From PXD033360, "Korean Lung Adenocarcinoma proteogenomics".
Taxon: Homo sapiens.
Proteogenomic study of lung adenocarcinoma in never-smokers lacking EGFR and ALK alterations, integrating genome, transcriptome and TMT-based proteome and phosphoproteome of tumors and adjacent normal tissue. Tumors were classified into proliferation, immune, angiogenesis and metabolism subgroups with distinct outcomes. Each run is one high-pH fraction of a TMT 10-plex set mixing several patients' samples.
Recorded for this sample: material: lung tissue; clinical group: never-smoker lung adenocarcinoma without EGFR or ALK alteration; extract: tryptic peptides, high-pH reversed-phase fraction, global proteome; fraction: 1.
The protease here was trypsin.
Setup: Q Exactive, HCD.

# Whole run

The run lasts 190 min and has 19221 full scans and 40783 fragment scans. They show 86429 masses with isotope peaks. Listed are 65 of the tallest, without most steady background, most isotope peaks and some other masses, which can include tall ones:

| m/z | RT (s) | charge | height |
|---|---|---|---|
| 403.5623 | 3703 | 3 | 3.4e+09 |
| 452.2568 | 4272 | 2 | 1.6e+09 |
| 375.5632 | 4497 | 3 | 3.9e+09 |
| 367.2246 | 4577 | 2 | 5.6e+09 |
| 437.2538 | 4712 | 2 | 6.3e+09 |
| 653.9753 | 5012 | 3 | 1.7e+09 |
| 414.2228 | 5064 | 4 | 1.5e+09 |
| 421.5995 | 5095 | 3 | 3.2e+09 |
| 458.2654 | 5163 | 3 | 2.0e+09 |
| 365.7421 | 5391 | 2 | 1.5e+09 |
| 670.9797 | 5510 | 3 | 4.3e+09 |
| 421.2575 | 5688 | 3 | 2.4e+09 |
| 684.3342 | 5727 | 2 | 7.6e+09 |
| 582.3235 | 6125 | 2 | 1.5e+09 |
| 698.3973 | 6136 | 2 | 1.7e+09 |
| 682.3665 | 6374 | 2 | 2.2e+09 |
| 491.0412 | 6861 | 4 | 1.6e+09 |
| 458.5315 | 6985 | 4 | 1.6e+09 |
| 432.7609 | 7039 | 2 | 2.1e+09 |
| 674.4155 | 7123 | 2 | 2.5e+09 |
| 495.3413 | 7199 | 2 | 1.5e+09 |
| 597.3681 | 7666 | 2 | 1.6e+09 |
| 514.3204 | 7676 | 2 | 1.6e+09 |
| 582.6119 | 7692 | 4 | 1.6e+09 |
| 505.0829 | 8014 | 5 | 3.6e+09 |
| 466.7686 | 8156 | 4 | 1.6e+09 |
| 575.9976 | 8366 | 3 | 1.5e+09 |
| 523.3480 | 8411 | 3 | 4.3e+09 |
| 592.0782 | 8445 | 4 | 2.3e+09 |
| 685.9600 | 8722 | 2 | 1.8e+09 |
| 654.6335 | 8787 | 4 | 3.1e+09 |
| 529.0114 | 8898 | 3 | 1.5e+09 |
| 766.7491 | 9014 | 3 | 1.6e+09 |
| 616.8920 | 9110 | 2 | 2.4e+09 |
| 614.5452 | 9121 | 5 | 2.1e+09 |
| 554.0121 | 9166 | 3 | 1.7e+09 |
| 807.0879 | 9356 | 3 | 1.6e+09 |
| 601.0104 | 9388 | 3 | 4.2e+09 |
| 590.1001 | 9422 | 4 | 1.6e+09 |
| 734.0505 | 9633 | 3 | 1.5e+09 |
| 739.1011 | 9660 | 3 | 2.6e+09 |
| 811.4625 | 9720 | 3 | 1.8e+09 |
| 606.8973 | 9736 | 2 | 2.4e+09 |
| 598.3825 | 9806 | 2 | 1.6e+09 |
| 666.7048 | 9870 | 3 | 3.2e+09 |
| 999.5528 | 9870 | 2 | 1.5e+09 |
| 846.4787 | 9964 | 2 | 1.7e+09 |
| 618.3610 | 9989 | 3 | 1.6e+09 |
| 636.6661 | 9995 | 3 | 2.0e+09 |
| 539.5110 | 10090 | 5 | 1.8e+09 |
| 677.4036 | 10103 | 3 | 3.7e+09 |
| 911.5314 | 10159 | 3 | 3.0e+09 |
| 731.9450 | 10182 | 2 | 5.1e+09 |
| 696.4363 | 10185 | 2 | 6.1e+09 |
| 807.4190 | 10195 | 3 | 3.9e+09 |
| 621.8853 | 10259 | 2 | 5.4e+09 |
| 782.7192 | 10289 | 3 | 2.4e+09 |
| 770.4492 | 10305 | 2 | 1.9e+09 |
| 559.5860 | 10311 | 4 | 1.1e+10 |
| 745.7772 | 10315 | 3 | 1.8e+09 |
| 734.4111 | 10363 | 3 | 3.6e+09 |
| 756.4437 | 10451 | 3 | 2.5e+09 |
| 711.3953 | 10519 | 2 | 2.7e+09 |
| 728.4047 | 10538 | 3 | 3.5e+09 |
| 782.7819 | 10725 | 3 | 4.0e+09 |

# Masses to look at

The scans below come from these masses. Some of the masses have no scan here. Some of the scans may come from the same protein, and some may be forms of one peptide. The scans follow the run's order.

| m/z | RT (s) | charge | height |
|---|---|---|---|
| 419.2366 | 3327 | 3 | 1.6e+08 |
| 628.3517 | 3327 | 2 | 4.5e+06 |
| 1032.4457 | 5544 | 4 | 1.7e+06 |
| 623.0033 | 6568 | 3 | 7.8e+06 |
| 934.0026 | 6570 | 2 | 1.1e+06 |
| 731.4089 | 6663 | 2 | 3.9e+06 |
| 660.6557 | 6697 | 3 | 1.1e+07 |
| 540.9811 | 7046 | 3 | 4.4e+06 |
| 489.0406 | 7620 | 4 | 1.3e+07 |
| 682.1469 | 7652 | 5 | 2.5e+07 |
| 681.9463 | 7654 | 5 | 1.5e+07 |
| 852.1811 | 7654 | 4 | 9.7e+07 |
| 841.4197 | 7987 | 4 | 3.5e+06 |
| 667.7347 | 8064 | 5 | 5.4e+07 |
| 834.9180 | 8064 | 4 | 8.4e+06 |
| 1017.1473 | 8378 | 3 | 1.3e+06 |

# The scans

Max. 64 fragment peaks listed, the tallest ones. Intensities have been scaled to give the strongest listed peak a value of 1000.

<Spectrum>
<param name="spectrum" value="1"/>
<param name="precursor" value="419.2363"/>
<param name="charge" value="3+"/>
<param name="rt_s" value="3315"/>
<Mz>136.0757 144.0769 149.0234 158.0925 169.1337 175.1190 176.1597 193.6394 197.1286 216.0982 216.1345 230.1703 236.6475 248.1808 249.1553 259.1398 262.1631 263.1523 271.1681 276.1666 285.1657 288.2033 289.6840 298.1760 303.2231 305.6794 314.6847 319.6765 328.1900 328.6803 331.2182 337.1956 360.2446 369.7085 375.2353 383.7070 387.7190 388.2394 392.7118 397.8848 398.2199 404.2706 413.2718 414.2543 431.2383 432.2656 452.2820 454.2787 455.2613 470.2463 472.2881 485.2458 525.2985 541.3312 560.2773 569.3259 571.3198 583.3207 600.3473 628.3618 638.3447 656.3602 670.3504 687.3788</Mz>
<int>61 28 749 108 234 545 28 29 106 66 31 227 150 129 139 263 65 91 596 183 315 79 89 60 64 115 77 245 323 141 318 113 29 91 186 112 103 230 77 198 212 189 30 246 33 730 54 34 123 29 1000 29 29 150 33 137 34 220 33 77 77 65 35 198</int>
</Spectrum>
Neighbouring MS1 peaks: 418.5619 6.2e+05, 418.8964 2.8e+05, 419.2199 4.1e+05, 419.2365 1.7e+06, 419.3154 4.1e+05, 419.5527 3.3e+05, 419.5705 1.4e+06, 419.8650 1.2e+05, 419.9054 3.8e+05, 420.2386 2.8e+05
Assigned peaks: y1 at 175.1190, y2 at 276.1666, y3 at 375.2353, y4 at 472.2881, y4²⁺ at 236.6475, y5 at 600.3473, y6 at 687.3788, b1 at 331.2182, b2 at 432.2656, b3 at 569.3259, b3²⁺ at 285.1657, b4 at 656.3602, b4²⁺ at 328.6803, b5²⁺ at 392.7118, y1-NH3 at 158.0925, y2-NH3 at 259.1398, y4-H2O at 454.2787, y4-NH3 at 455.2613, y5-NH3 at 583.3207, y6-NH3 at 670.3504, b2-H2O at 414.2543, b4-H2O at 638.3447, b4-H2O²⁺ at 319.6765, b5-H2O²⁺ at 383.7070, a1 at 303.2231, a2 at 404.2706, a3 at 541.3312, a4 at 628.3618, int. PV-CO at 169.1337, int. PV at 197.1286, int. SQ at 216.0982, int. PVT at 298.1760, whole tag at 230.1703
Proposed peptide: (tmt)-TTHSQPVTR (confident)
Protein: Mucin-5AC (MUC5AC, P98088)

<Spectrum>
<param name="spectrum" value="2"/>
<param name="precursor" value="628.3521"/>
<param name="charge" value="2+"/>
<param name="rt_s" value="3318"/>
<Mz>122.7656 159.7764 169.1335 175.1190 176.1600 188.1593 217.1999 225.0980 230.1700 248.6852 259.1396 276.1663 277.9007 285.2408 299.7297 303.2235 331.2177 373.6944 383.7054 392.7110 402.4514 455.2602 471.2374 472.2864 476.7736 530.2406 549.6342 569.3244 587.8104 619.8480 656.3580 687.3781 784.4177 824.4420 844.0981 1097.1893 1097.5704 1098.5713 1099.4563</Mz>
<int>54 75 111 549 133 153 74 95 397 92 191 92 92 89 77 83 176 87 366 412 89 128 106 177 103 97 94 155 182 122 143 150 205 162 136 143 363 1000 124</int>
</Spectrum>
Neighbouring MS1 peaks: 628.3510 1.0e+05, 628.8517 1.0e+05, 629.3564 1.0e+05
Same neutral mass as scan 1, in a different charge state and at about the same time. Shared peaks include scan 1's b1, b3, b4, b5²⁺, y1, y2, y4 and y6.
Assigned peaks: y1 at 175.1190, y2 at 276.1663, y4 at 472.2864, y6 at 687.3781, y7 at 824.4420, b1 at 331.2177, b3 at 569.3244, b4 at 656.3580, b5 at 784.4177, b5²⁺ at 392.7110, y2-NH3 at 259.1396, y4-NH3 at 455.2602, b5-H2O²⁺ at 383.7054, a1 at 303.2235, int. HS at 225.0980, whole tag at 230.1700
Proposed peptide: (tmt)-TTHSQPVTR (confident)
Protein: Mucin-5AC (MUC5AC, P98088)

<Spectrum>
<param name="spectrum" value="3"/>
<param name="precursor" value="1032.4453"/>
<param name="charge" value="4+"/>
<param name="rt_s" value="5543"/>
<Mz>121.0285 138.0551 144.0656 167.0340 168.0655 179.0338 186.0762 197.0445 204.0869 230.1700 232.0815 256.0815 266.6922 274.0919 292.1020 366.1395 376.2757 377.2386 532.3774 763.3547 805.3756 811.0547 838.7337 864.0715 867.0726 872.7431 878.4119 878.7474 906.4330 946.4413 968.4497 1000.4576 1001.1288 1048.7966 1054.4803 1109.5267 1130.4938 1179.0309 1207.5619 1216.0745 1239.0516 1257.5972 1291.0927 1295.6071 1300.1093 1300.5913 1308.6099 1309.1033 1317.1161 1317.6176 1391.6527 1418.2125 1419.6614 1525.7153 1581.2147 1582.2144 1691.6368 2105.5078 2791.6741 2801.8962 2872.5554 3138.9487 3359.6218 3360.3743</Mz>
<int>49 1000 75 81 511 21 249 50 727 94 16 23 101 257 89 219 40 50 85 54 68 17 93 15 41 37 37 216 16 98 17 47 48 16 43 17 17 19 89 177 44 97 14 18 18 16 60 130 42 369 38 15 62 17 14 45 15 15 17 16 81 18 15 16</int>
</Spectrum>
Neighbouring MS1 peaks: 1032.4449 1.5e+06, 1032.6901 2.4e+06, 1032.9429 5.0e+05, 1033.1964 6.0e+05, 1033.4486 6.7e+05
Assigned peaks: y1 at 376.2757, y2 at 532.3774, y2²⁺ at 266.6922, y11 at 1525.7153, y11²⁺ at 763.3547, y13²⁺ at 878.4119, b1 at 377.2386, b7-NH3 at 946.4413, ox HexNAc fragment at 138.0551, ox HexNAc fragment at 144.0656, ox HexNAc-2H2O at 168.0655, ox HexNAc-H2O at 186.0762, ox HexNAc at 204.0869, ox HexHexNAc at 366.1395, Y0³⁺ at 811.0547, Y1³⁺ at 878.7474, Y3³⁺ at 1000.4576, Y4³⁺ at 1054.4803, Y0²⁺ at 1216.0745, Y1²⁺ at 1317.6176, Y4²⁺ at 1581.2147, whole tag at 230.1700
Proposed peptide: (tmt)-FANNTEGQC(cam)GTC(cam)TNDRK(tmt) carrying about 1696 Da of N-glycan of unsettled composition (probable)
Protein: Mucin-5AC (MUC5AC, P98088)

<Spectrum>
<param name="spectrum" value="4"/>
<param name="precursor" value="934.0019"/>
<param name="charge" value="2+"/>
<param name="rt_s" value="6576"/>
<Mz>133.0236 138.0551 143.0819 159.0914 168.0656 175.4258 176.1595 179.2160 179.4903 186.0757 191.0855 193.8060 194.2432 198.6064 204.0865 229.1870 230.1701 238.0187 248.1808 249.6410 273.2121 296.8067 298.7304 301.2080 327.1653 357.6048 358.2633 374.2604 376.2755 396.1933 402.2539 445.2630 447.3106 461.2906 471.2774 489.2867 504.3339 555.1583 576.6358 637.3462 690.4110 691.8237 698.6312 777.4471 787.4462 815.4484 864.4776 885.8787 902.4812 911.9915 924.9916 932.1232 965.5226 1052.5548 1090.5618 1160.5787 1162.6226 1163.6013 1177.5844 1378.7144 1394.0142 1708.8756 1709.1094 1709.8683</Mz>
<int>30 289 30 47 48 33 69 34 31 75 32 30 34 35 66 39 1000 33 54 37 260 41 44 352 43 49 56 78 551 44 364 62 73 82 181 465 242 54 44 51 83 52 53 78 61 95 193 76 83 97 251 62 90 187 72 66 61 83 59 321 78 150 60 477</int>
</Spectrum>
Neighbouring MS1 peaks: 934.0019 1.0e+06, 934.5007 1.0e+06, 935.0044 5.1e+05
Assigned peaks: y1 at 376.2755, y2 at 504.3339, y3 at 690.4110, y4 at 777.4471, y5 at 864.4776, y6 at 965.5226, y7 at 1052.5548, y10 at 1378.7144, b1 at 301.2080, b2 at 402.2539, b3 at 489.2867, b6 at 815.4484, b7 at 902.4812, b9 at 1090.5618, b10 at 1177.5844, y1-H2O at 358.2633, y8-NH3 at 1163.6013, b3-H2O at 471.2774, a1 at 273.2121, a2 at 374.2604, a3 at 461.2906, a6 at 787.4462, precursor-H2O²⁺ at 924.9916, int. PTQ at 327.1653, imm. W at 159.0914, whole tag at 230.1701
Proposed peptide: (tmt)-ATSPTQSTSSWQK(tmt) (confident)
Protein: Mucin-5AC (MUC5AC, P98088)

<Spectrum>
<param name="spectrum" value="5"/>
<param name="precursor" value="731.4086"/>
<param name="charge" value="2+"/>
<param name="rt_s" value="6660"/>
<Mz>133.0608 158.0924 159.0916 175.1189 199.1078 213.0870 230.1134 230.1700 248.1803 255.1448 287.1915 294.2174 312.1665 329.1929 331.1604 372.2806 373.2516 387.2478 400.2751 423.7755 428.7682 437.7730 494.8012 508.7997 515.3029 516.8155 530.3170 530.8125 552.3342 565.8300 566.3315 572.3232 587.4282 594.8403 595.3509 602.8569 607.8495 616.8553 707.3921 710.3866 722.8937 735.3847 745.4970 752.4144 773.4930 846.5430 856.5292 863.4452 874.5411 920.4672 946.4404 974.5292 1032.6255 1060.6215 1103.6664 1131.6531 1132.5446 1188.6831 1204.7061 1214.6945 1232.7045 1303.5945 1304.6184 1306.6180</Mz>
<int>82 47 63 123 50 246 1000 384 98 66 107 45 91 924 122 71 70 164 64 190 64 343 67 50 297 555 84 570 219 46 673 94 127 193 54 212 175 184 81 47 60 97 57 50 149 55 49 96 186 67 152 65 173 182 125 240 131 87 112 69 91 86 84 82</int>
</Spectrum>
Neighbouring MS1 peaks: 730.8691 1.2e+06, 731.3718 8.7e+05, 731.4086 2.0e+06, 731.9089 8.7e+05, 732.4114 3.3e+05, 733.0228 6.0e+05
Assigned peaks: y1 at 133.0608, y2 at 230.1134, y3 at 331.1604, b1 at 587.4282, b3 at 773.4930, b4 at 874.5411, b4²⁺ at 437.7730, b5 at 1060.6215, b5²⁺ at 530.8125, b6 at 1131.6531, b6²⁺ at 566.3315, b7 at 1232.7045, b7²⁺ at 616.8553, y2-NH3 at 213.0870, b4-H2O at 856.5292, b4-H2O²⁺ at 428.7682, b7-H2O at 1214.6945, b7-H2O²⁺ at 607.8495, a3 at 745.4970, a4 at 846.5430, a5 at 1032.6255, a6 at 1103.6664, a7 at 1204.7061, precursor-NH3²⁺ at 722.8937, int. TP at 199.1078, imm. W at 159.0916, whole tag at 230.1700
Proposed peptide: (tmt)-K(tmt)GETWATPN (confident)
Protein: Mucin-5AC (MUC5AC, P98088)

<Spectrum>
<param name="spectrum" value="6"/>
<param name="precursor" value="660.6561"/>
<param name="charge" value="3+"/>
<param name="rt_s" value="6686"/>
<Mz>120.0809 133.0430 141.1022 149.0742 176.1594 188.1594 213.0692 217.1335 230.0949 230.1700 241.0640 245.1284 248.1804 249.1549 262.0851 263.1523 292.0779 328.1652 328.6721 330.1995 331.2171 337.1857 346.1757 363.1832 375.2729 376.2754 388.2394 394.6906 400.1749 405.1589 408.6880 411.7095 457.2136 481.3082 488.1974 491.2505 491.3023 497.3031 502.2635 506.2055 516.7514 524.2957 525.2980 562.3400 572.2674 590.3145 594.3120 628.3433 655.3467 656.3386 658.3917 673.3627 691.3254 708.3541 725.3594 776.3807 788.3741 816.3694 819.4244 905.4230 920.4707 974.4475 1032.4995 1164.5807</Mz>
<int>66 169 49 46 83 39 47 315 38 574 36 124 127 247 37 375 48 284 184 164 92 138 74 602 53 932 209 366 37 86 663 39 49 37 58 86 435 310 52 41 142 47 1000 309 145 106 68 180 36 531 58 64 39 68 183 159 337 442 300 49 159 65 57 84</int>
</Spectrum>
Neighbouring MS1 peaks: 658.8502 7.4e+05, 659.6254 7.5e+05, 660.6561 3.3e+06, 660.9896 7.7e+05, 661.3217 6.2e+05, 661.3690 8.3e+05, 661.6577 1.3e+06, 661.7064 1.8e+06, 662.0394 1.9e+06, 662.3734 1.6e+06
Assigned peaks: y1 at 376.2754, y2 at 491.3023, y3 at 562.3400, y4²⁺ at 330.1995, y5 at 819.4244, y6 at 920.4707, y8 at 1164.5807, b1 at 331.2171, b2 at 388.2394, b3 at 525.2980, b3²⁺ at 263.1523, b4 at 656.3386, b4²⁺ at 328.6721, b5 at 816.3694, b5²⁺ at 408.6880, b6²⁺ at 457.2136, b8-H2O²⁺ at 572.2674, a3 at 497.3031, a4 at 628.3433, a5 at 788.3741, int. PF-CO at 217.1335, int. PF at 245.1284, int. TC(cam) at 262.0851, int. MC(cam) at 292.0779, int. PFT-H2O at 328.1652, int. PFT at 346.1757, int. C(cam)PF at 405.1589, int. C(cam)PFT at 506.2055, imm. F at 120.0809, imm. C(cam) at 133.0430, whole tag at 230.1700
Proposed peptide: (tmt)-TGHMC(cam)PFTC(cam)PADK(tmt) (confident)
Protein: Mucin-5AC (MUC5AC, P98088)

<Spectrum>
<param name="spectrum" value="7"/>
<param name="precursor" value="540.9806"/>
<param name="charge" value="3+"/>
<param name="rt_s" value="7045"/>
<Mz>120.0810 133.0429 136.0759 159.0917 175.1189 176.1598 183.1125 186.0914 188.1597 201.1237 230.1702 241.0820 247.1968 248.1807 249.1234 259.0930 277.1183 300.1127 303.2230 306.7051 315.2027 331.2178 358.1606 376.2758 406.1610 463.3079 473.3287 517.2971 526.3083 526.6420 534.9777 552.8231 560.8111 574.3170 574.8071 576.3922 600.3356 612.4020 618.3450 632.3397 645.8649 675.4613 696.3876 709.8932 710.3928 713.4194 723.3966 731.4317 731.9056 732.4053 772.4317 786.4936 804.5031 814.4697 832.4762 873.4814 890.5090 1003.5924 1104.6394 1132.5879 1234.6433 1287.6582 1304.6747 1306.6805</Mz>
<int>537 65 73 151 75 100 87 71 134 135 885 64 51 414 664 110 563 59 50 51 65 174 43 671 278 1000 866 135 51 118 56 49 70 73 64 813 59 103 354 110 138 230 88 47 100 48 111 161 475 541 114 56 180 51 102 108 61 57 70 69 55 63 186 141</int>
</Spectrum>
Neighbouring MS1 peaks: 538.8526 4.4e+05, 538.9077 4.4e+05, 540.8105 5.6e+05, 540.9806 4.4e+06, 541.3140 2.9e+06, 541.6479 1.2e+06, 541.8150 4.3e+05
Assigned peaks: y1 at 376.2758, y2 at 473.3287, y5 at 890.5090, y6 at 1003.5924, y7 at 1104.6394, y7²⁺ at 552.8231, y8²⁺ at 645.8649, b1 at 331.2178, b2 at 517.2971, b3 at 618.3450, b4 at 731.4317, b5 at 832.4762, b7²⁺ at 574.8071, y3-NH3 at 612.4020, y3-NH3²⁺ at 306.7051, y4-NH3 at 772.4317, y5-NH3 at 873.4814, b3-H2O at 600.3356, b4-H2O at 713.4194, b5-H2O at 814.4697, a1 at 303.2230, precursor-H2O³⁺ at 534.9777, imm. C(cam) at 133.0429, imm. W at 159.0917, whole tag at 230.1702
Proposed peptide: (tmt)-TWTLTC(cam)RPK(tmt) (confident)
Protein: Mucin-5AC (MUC5AC, P98088)

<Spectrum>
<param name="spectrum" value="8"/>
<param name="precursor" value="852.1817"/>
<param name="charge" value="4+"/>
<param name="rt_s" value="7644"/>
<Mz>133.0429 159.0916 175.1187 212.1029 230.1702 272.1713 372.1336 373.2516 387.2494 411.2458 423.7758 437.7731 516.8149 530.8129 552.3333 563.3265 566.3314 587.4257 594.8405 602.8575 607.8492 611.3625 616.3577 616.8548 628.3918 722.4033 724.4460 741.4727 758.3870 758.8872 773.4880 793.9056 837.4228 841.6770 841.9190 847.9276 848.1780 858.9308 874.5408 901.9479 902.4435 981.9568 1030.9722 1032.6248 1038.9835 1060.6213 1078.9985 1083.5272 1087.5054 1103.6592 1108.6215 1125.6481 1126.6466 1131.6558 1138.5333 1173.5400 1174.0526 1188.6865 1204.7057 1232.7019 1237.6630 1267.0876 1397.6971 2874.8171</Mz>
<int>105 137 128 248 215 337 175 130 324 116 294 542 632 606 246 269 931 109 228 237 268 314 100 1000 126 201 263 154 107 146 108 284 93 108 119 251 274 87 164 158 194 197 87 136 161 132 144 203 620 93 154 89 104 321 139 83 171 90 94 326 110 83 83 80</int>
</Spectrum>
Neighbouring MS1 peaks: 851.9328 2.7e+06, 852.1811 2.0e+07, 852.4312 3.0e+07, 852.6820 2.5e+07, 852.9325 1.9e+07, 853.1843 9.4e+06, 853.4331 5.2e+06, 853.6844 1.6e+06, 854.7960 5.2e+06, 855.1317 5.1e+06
Against scan 5, this peptide measures about 1943.90 Da heavier. Recurring here: scan 5's b4, b4²⁺, b5, b5²⁺, b6, b6²⁺, b7 and b7²⁺.
Assigned peaks: y1 at 175.1187, y2 at 272.1713, y5 at 628.3918, y6 at 741.4727, y10 at 1125.6481, y10²⁺ at 563.3265, y13²⁺ at 758.3870, y14²⁺ at 793.9056, y16²⁺ at 901.9479, y17²⁺ at 981.9568, y18²⁺ at 1038.9835, y19²⁺ at 1087.5054, y21²⁺ at 1173.5400, b1 at 587.4257, b3 at 773.4880, b3²⁺ at 387.2494, b4 at 874.5408, b4²⁺ at 437.7731, b5 at 1060.6213, b5²⁺ at 530.8129, b6 at 1131.6558, b6²⁺ at 566.3314, b7 at 1232.7019, b7²⁺ at 616.8548, b9²⁺ at 722.4033, y3-NH3 at 411.2458, y5-NH3 at 611.3625, y6-NH3 at 724.4460, y10-NH3 at 1108.6215, y11-NH3 at 1237.6630, y12-NH3 at 1397.6971, y19-NH3²⁺ at 1078.9985, b7-H2O²⁺ at 607.8492, b11-NH3²⁺ at 837.4228, a5 at 1032.6248, a6 at 1103.6592, a7 at 1204.7057, precursor-NH3⁴⁺ at 847.9276, int. PN at 212.1029, int. PNC(cam) at 372.1336, imm. C(cam) at 133.0429, imm. W at 159.0916, whole tag at 230.1702, y13²⁺+i at 758.8872, precursor-NH3⁴⁺+i at 848.1780, y16²⁺+i at 902.4435, y10+i at 1126.6466
Proposed peptide: (tmt)-K(tmt)GETWATPNC(cam)SEATC(cam)EGNNVISLRPR (confident)
Protein: Mucin-5AC (MUC5AC, P98088)

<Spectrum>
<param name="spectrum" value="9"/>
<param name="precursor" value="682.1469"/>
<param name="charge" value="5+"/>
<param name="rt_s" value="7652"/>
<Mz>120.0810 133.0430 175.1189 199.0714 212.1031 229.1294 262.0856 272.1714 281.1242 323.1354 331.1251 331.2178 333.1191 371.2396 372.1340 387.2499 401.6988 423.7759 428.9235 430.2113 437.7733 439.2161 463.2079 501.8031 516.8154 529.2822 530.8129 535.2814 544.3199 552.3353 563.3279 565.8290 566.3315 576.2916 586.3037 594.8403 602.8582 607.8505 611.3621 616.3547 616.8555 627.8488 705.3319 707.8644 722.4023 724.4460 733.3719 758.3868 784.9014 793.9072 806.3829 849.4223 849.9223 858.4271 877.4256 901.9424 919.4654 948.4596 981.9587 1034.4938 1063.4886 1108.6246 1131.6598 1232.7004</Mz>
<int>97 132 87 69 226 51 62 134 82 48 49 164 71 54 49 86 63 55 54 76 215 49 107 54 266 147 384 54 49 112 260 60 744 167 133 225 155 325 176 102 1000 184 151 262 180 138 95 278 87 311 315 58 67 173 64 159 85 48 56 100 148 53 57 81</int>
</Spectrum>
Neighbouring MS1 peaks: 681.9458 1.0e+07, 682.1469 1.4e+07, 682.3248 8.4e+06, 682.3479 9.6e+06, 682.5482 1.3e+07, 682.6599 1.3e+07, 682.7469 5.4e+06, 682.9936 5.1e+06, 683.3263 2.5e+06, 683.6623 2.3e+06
Assigned peaks: y1 at 175.1189, y2 at 272.1714, y6²⁺ at 371.2396, y10²⁺ at 563.3279, y11²⁺ at 627.8488, y12²⁺ at 707.8644, y13²⁺ at 758.3868, y14²⁺ at 793.9072, y15²⁺ at 858.4271, y16²⁺ at 901.9424, y17²⁺ at 981.9587, b3²⁺ at 387.2499, b4²⁺ at 437.7733, b5²⁺ at 530.8129, b6 at 1131.6598, b6²⁺ at 566.3315, b7 at 1232.7004, b7²⁺ at 616.8555, b9²⁺ at 722.4023, y5-NH3 at 611.3621, y6-NH3 at 724.4460, y10-NH3 at 1108.6246, y14-H2O²⁺ at 784.9014, y15-H2O²⁺ at 849.4223, y15-NH3²⁺ at 849.9223, b7-H2O²⁺ at 607.8505, int. PN at 212.1031, int. TC(cam) at 262.0856, int. PNC(cam) at 372.1340, imm. C(cam) at 133.0430
Proposed peptide: (tmt)-K(tmt)GETWATPNC(cam)SEATC(cam)EGNNVISLRPR isolated at M+1 (confident)
Protein: Mucin-5AC (MUC5AC, P98088)

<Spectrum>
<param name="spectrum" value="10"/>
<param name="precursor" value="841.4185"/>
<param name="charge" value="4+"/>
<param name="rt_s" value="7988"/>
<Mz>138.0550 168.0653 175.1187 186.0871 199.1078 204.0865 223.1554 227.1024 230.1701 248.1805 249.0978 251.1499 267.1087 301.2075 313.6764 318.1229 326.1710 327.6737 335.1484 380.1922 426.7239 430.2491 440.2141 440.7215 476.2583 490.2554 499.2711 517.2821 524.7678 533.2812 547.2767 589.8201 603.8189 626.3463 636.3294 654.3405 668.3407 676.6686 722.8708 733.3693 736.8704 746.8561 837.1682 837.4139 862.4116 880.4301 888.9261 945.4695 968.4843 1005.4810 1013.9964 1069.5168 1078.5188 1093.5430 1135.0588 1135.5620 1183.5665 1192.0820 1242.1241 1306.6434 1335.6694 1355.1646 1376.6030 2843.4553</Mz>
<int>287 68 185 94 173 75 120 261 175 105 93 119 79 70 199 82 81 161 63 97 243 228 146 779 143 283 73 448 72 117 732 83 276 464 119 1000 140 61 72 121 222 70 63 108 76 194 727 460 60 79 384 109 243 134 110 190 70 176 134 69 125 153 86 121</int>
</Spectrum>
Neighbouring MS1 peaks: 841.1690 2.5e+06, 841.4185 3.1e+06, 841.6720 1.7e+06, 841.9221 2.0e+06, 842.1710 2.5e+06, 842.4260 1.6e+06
Assigned peaks: y1 at 175.1187, y2 at 335.1484, y6 at 733.3693, y7 at 862.4116, y12²⁺ at 746.8561, y15²⁺ at 888.9261, y16²⁺ at 945.4695, y17²⁺ at 1013.9964, y18²⁺ at 1078.5188, y19²⁺ at 1135.0588, y20²⁺ at 1192.0820, b1 at 301.2075, b2 at 430.2491, b3 at 517.2821, b4 at 654.3405, b4²⁺ at 327.6737, b6 at 880.4301, b6²⁺ at 440.7215, b7²⁺ at 490.2554, b8 at 1093.5430, b8²⁺ at 547.2767, b9²⁺ at 603.8189, b10 at 1335.6694, b10²⁺ at 668.3407, b11²⁺ at 736.8704, y2-NH3 at 318.1229, y11-NH3 at 1376.6030, y17-NH3²⁺ at 1005.4810, y18-H2O²⁺ at 1069.5168, y20-NH3²⁺ at 1183.5665, b3-H2O at 499.2711, b4-H2O at 636.3294, b20-NH3²⁺ at 1242.1241, b21-NH3²⁺ at 1306.6434, a4 at 626.3463, int. GQ at 186.0871, int. PE-CO at 199.1078, int. HL-CO at 223.1554, int. PE at 227.1024, int. EH-H2O at 249.0978, int. HL at 251.1499, int. EH at 267.1087, int. PEV at 326.1710, int. IEH at 380.1922, int. PEVN at 440.2141, whole tag at 230.1701, y19²⁺+i at 1135.5620
Proposed peptide: (tmt)-AESHPEVNIEHLGQVVQC(cam)SREEGLVC(cam)R isolated at M+1 (confident)
Protein: Mucin-5AC (MUC5AC, P98088)

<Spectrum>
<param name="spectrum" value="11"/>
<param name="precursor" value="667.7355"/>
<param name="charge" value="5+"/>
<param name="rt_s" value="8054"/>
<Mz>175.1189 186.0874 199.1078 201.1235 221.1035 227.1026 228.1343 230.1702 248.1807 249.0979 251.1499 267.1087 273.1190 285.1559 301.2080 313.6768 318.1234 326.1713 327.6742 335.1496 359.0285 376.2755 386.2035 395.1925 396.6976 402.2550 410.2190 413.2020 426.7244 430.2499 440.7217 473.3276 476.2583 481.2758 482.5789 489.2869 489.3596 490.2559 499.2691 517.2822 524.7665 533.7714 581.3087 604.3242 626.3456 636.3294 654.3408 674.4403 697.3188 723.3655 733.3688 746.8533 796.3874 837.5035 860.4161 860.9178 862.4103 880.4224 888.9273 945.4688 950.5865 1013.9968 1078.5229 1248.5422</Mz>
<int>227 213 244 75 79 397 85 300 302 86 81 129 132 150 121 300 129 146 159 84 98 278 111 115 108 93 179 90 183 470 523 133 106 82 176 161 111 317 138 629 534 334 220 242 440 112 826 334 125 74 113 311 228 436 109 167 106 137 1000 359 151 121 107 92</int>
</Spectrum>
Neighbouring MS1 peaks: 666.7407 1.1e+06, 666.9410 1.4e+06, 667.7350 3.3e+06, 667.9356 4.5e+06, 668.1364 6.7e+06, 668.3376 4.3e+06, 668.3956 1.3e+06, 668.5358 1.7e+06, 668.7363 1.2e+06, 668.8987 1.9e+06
Assigned peaks: y1 at 175.1189, y2 at 335.1496, y5 at 604.3242, y6 at 733.3688, y7 at 862.4103, y11²⁺ at 697.3188, y12²⁺ at 746.8533, y13²⁺ at 796.3874, y14²⁺ at 860.4161, y15²⁺ at 888.9273, y16²⁺ at 945.4688, y17²⁺ at 1013.9968, y18²⁺ at 1078.5229, b1 at 301.2080, b2 at 430.2499, b3 at 517.2822, b4 at 654.3408, b4²⁺ at 327.6742, b6²⁺ at 440.7217, b7²⁺ at 490.2559, b8²⁺ at 533.7714, b11²⁺ at 723.3655, b11³⁺ at 482.5789, y2-NH3 at 318.1234, y10-NH3 at 1248.5422, b3-H2O at 499.2691, b4-H2O at 636.3294, b8-H2O²⁺ at 524.7665, b9-H2O²⁺ at 581.3087, a2 at 402.2550, a3 at 489.2869, a4 at 626.3456, int. GQ at 186.0874, int. PE-CO at 199.1078, int. SI at 201.1235, int. PE at 227.1026, int. QV at 228.1343, int. EH-H2O at 249.0979, int. HL at 251.1499, int. EH at 267.1087, int. GQV at 285.1559, int. PEV at 326.1713, int. PEVS at 413.2020, whole tag at 230.1702, y14²⁺+i at 860.9178
Proposed peptide: (tmt)-AESHPEVSIEHLGQVVQC(cam)SREEGLVC(cam)R (confident)
Protein: Mucin-5AC (MUC5AC, P98088)

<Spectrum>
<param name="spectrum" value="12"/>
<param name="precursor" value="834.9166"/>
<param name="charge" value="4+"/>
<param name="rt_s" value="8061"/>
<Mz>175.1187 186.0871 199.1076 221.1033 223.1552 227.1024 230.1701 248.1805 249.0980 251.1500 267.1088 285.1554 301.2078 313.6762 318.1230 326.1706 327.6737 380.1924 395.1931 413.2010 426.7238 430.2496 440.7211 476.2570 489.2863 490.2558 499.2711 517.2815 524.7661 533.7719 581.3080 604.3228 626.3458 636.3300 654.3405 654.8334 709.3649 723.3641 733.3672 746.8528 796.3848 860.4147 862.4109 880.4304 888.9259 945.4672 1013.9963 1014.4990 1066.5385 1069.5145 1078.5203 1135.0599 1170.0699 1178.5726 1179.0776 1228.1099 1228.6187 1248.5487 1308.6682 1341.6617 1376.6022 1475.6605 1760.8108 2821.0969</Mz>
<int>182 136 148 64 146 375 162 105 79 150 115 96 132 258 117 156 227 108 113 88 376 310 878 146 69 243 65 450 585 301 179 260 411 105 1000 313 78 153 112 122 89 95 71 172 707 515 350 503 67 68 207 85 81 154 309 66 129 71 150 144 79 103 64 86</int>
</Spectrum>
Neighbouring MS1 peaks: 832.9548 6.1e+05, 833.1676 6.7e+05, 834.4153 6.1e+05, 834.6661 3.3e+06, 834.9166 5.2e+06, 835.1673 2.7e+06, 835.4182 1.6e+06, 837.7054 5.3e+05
Assigned peaks: y1 at 175.1187, y5 at 604.3228, y6 at 733.3672, y7 at 862.4109, y12²⁺ at 746.8528, y13²⁺ at 796.3848, y14²⁺ at 860.4147, y15²⁺ at 888.9259, y16²⁺ at 945.4672, y17²⁺ at 1013.9963, y18²⁺ at 1078.5203, y19²⁺ at 1135.0599, y20²⁺ at 1178.5726, y21²⁺ at 1228.1099, b1 at 301.2078, b2 at 430.2496, b3 at 517.2815, b4 at 654.3405, b4²⁺ at 327.6737, b6 at 880.4304, b6²⁺ at 440.7211, b7²⁺ at 490.2558, b8 at 1066.5385, b8²⁺ at 533.7719, b10 at 1308.6682, b10²⁺ at 654.8334, b11²⁺ at 723.3641, y2-NH3 at 318.1230, y10-NH3 at 1248.5487, y11-NH3 at 1376.6022, y12-NH3 at 1475.6605, y18-H2O²⁺ at 1069.5145, y20-NH3²⁺ at 1170.0699, b3-H2O at 499.2711, b4-H2O at 636.3300, b8-H2O²⁺ at 524.7661, b9-H2O²⁺ at 581.3080, b20-NH3²⁺ at 1228.6187, a3 at 489.2863, a4 at 626.3458, int. GQ at 186.0871, int. PE-CO at 199.1076, int. HL-CO at 223.1552, int. PE at 227.1024, int. EH-H2O at 249.0980, int. HL at 251.1500, int. EH at 267.1088, int. GQV at 285.1554, int. PEV at 326.1706, int. IEH at 380.1924, int. PEVS at 413.2010, whole tag at 230.1701, y17²⁺+i at 1014.4990, y20²⁺+i at 1179.0776
Proposed peptide: (tmt)-AESHPEVSIEHLGQVVQC(cam)SREEGLVC(cam)R isolated at M+2 (confident)
Protein: Mucin-5AC (MUC5AC, P98088)

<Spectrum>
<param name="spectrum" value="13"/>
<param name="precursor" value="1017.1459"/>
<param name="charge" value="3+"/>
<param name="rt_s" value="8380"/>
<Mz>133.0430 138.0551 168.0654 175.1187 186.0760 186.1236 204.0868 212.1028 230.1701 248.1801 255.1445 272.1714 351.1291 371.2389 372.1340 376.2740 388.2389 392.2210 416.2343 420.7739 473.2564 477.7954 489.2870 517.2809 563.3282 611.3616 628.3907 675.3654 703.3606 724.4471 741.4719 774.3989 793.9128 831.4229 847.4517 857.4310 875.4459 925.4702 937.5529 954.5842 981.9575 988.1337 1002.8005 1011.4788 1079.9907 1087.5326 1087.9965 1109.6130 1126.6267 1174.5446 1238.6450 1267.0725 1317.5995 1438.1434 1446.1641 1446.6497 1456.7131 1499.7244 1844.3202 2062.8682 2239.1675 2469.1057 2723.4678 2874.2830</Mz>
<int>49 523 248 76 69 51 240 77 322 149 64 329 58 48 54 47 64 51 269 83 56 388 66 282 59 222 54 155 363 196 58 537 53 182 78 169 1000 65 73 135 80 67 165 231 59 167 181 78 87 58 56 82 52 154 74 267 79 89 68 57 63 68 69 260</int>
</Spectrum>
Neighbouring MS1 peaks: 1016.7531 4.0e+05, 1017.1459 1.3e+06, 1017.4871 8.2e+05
Relative to scan 8, the neutral mass is about 356.28 Da lighter. Shared peaks include that scan's y1, y2, y5 and y6.
Assigned peaks: y1 at 175.1187, y2 at 272.1714, y5 at 628.3907, y6 at 741.4719, y6²⁺ at 371.2389, y7²⁺ at 420.7739, y8 at 954.5842, y8²⁺ at 477.7954, y10 at 1126.6267, y19²⁺ at 1087.9965, y22²⁺ at 1267.0725, y23²⁺ at 1317.5995, b2 at 416.2343, b3 at 517.2809, b4 at 703.3606, b5 at 774.3989, b6 at 875.4459, y2-NH3 at 255.1445, y5-NH3 at 611.3616, y6-NH3 at 724.4471, y8-NH3 at 937.5529, y10-NH3 at 1109.6130, y11-NH3 at 1238.6450, y13-NH3 at 1499.7244, b6-H2O at 857.4310, a2 at 388.2389, a3 at 489.2870, a4 at 675.3654, a6 at 847.4517, precursor-NH3³⁺ at 1011.4788, int. PN at 212.1028, int. PNC(cam) at 372.1340, imm. C(cam) at 133.0430, whole tag at 230.1701
Proposed peptide: (tmt)-GETWATPNC(cam)SEATC(cam)EGN(deam)NVISLRPR (probable) / (tmt)-GETWATPN(deam)C(cam)SEATC(cam)EGNNVISLRPR (unlikely)
Protein: Mucin-5AC (MUC5AC, P98088)

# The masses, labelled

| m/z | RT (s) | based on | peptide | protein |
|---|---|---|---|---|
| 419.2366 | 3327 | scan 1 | (tmt)-TTHSQPVTR | MUC5AC |
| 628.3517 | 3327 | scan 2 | (tmt)-TTHSQPVTR | MUC5AC |
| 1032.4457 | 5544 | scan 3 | (tmt)-FANNTEGQC(cam)GTC(cam)TNDRK(tmt), glycosylated (about 1696 Da of glycan, composition uncertain) | MUC5AC |
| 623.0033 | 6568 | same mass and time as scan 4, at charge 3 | (tmt)-ATSPTQSTSSWQK(tmt) | MUC5AC |
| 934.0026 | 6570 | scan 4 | (tmt)-ATSPTQSTSSWQK(tmt) | MUC5AC |
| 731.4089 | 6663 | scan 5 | (tmt)-K(tmt)GETWATPN | MUC5AC |
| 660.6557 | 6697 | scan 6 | (tmt)-TGHMC(cam)PFTC(cam)PADK(tmt) | MUC5AC |
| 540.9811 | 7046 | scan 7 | (tmt)-TWTLTC(cam)RPK(tmt) | MUC5AC |
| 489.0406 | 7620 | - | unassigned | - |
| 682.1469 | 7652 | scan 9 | (tmt)-K(tmt)GETWATPNC(cam)SEATC(cam)EGNNVISLRPR isolated at M+1 | MUC5AC |
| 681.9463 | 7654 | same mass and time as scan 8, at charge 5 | (tmt)-K(tmt)GETWATPNC(cam)SEATC(cam)EGNNVISLRPR | MUC5AC |
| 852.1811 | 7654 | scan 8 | (tmt)-K(tmt)GETWATPNC(cam)SEATC(cam)EGNNVISLRPR | MUC5AC |
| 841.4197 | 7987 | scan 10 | (tmt)-AESHPEVNIEHLGQVVQC(cam)SREEGLVC(cam)R isolated at M+1 | MUC5AC |
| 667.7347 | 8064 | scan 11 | (tmt)-AESHPEVSIEHLGQVVQC(cam)SREEGLVC(cam)R | MUC5AC |
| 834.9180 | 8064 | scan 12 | (tmt)-AESHPEVSIEHLGQVVQC(cam)SREEGLVC(cam)R isolated at M+2 | MUC5AC |
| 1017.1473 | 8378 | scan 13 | (tmt)-GETWATPNC(cam)SEATC(cam)EGN(deam)NVISLRPR (site uncertain) | MUC5AC |

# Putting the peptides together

- Scans 1, 2, 3, 4, 5, 6, 7, 8, 9, 10, 11, 12 and 13: 10 peptides of Mucin-5AC (MUC5AC, P98088). These scans cover residues 2237-2249, 3212-3220, 3273-3299, 4678-4704, 4861-4886, 5055-5071, 5208-5220 and 5305-5313 of its 5654 residues.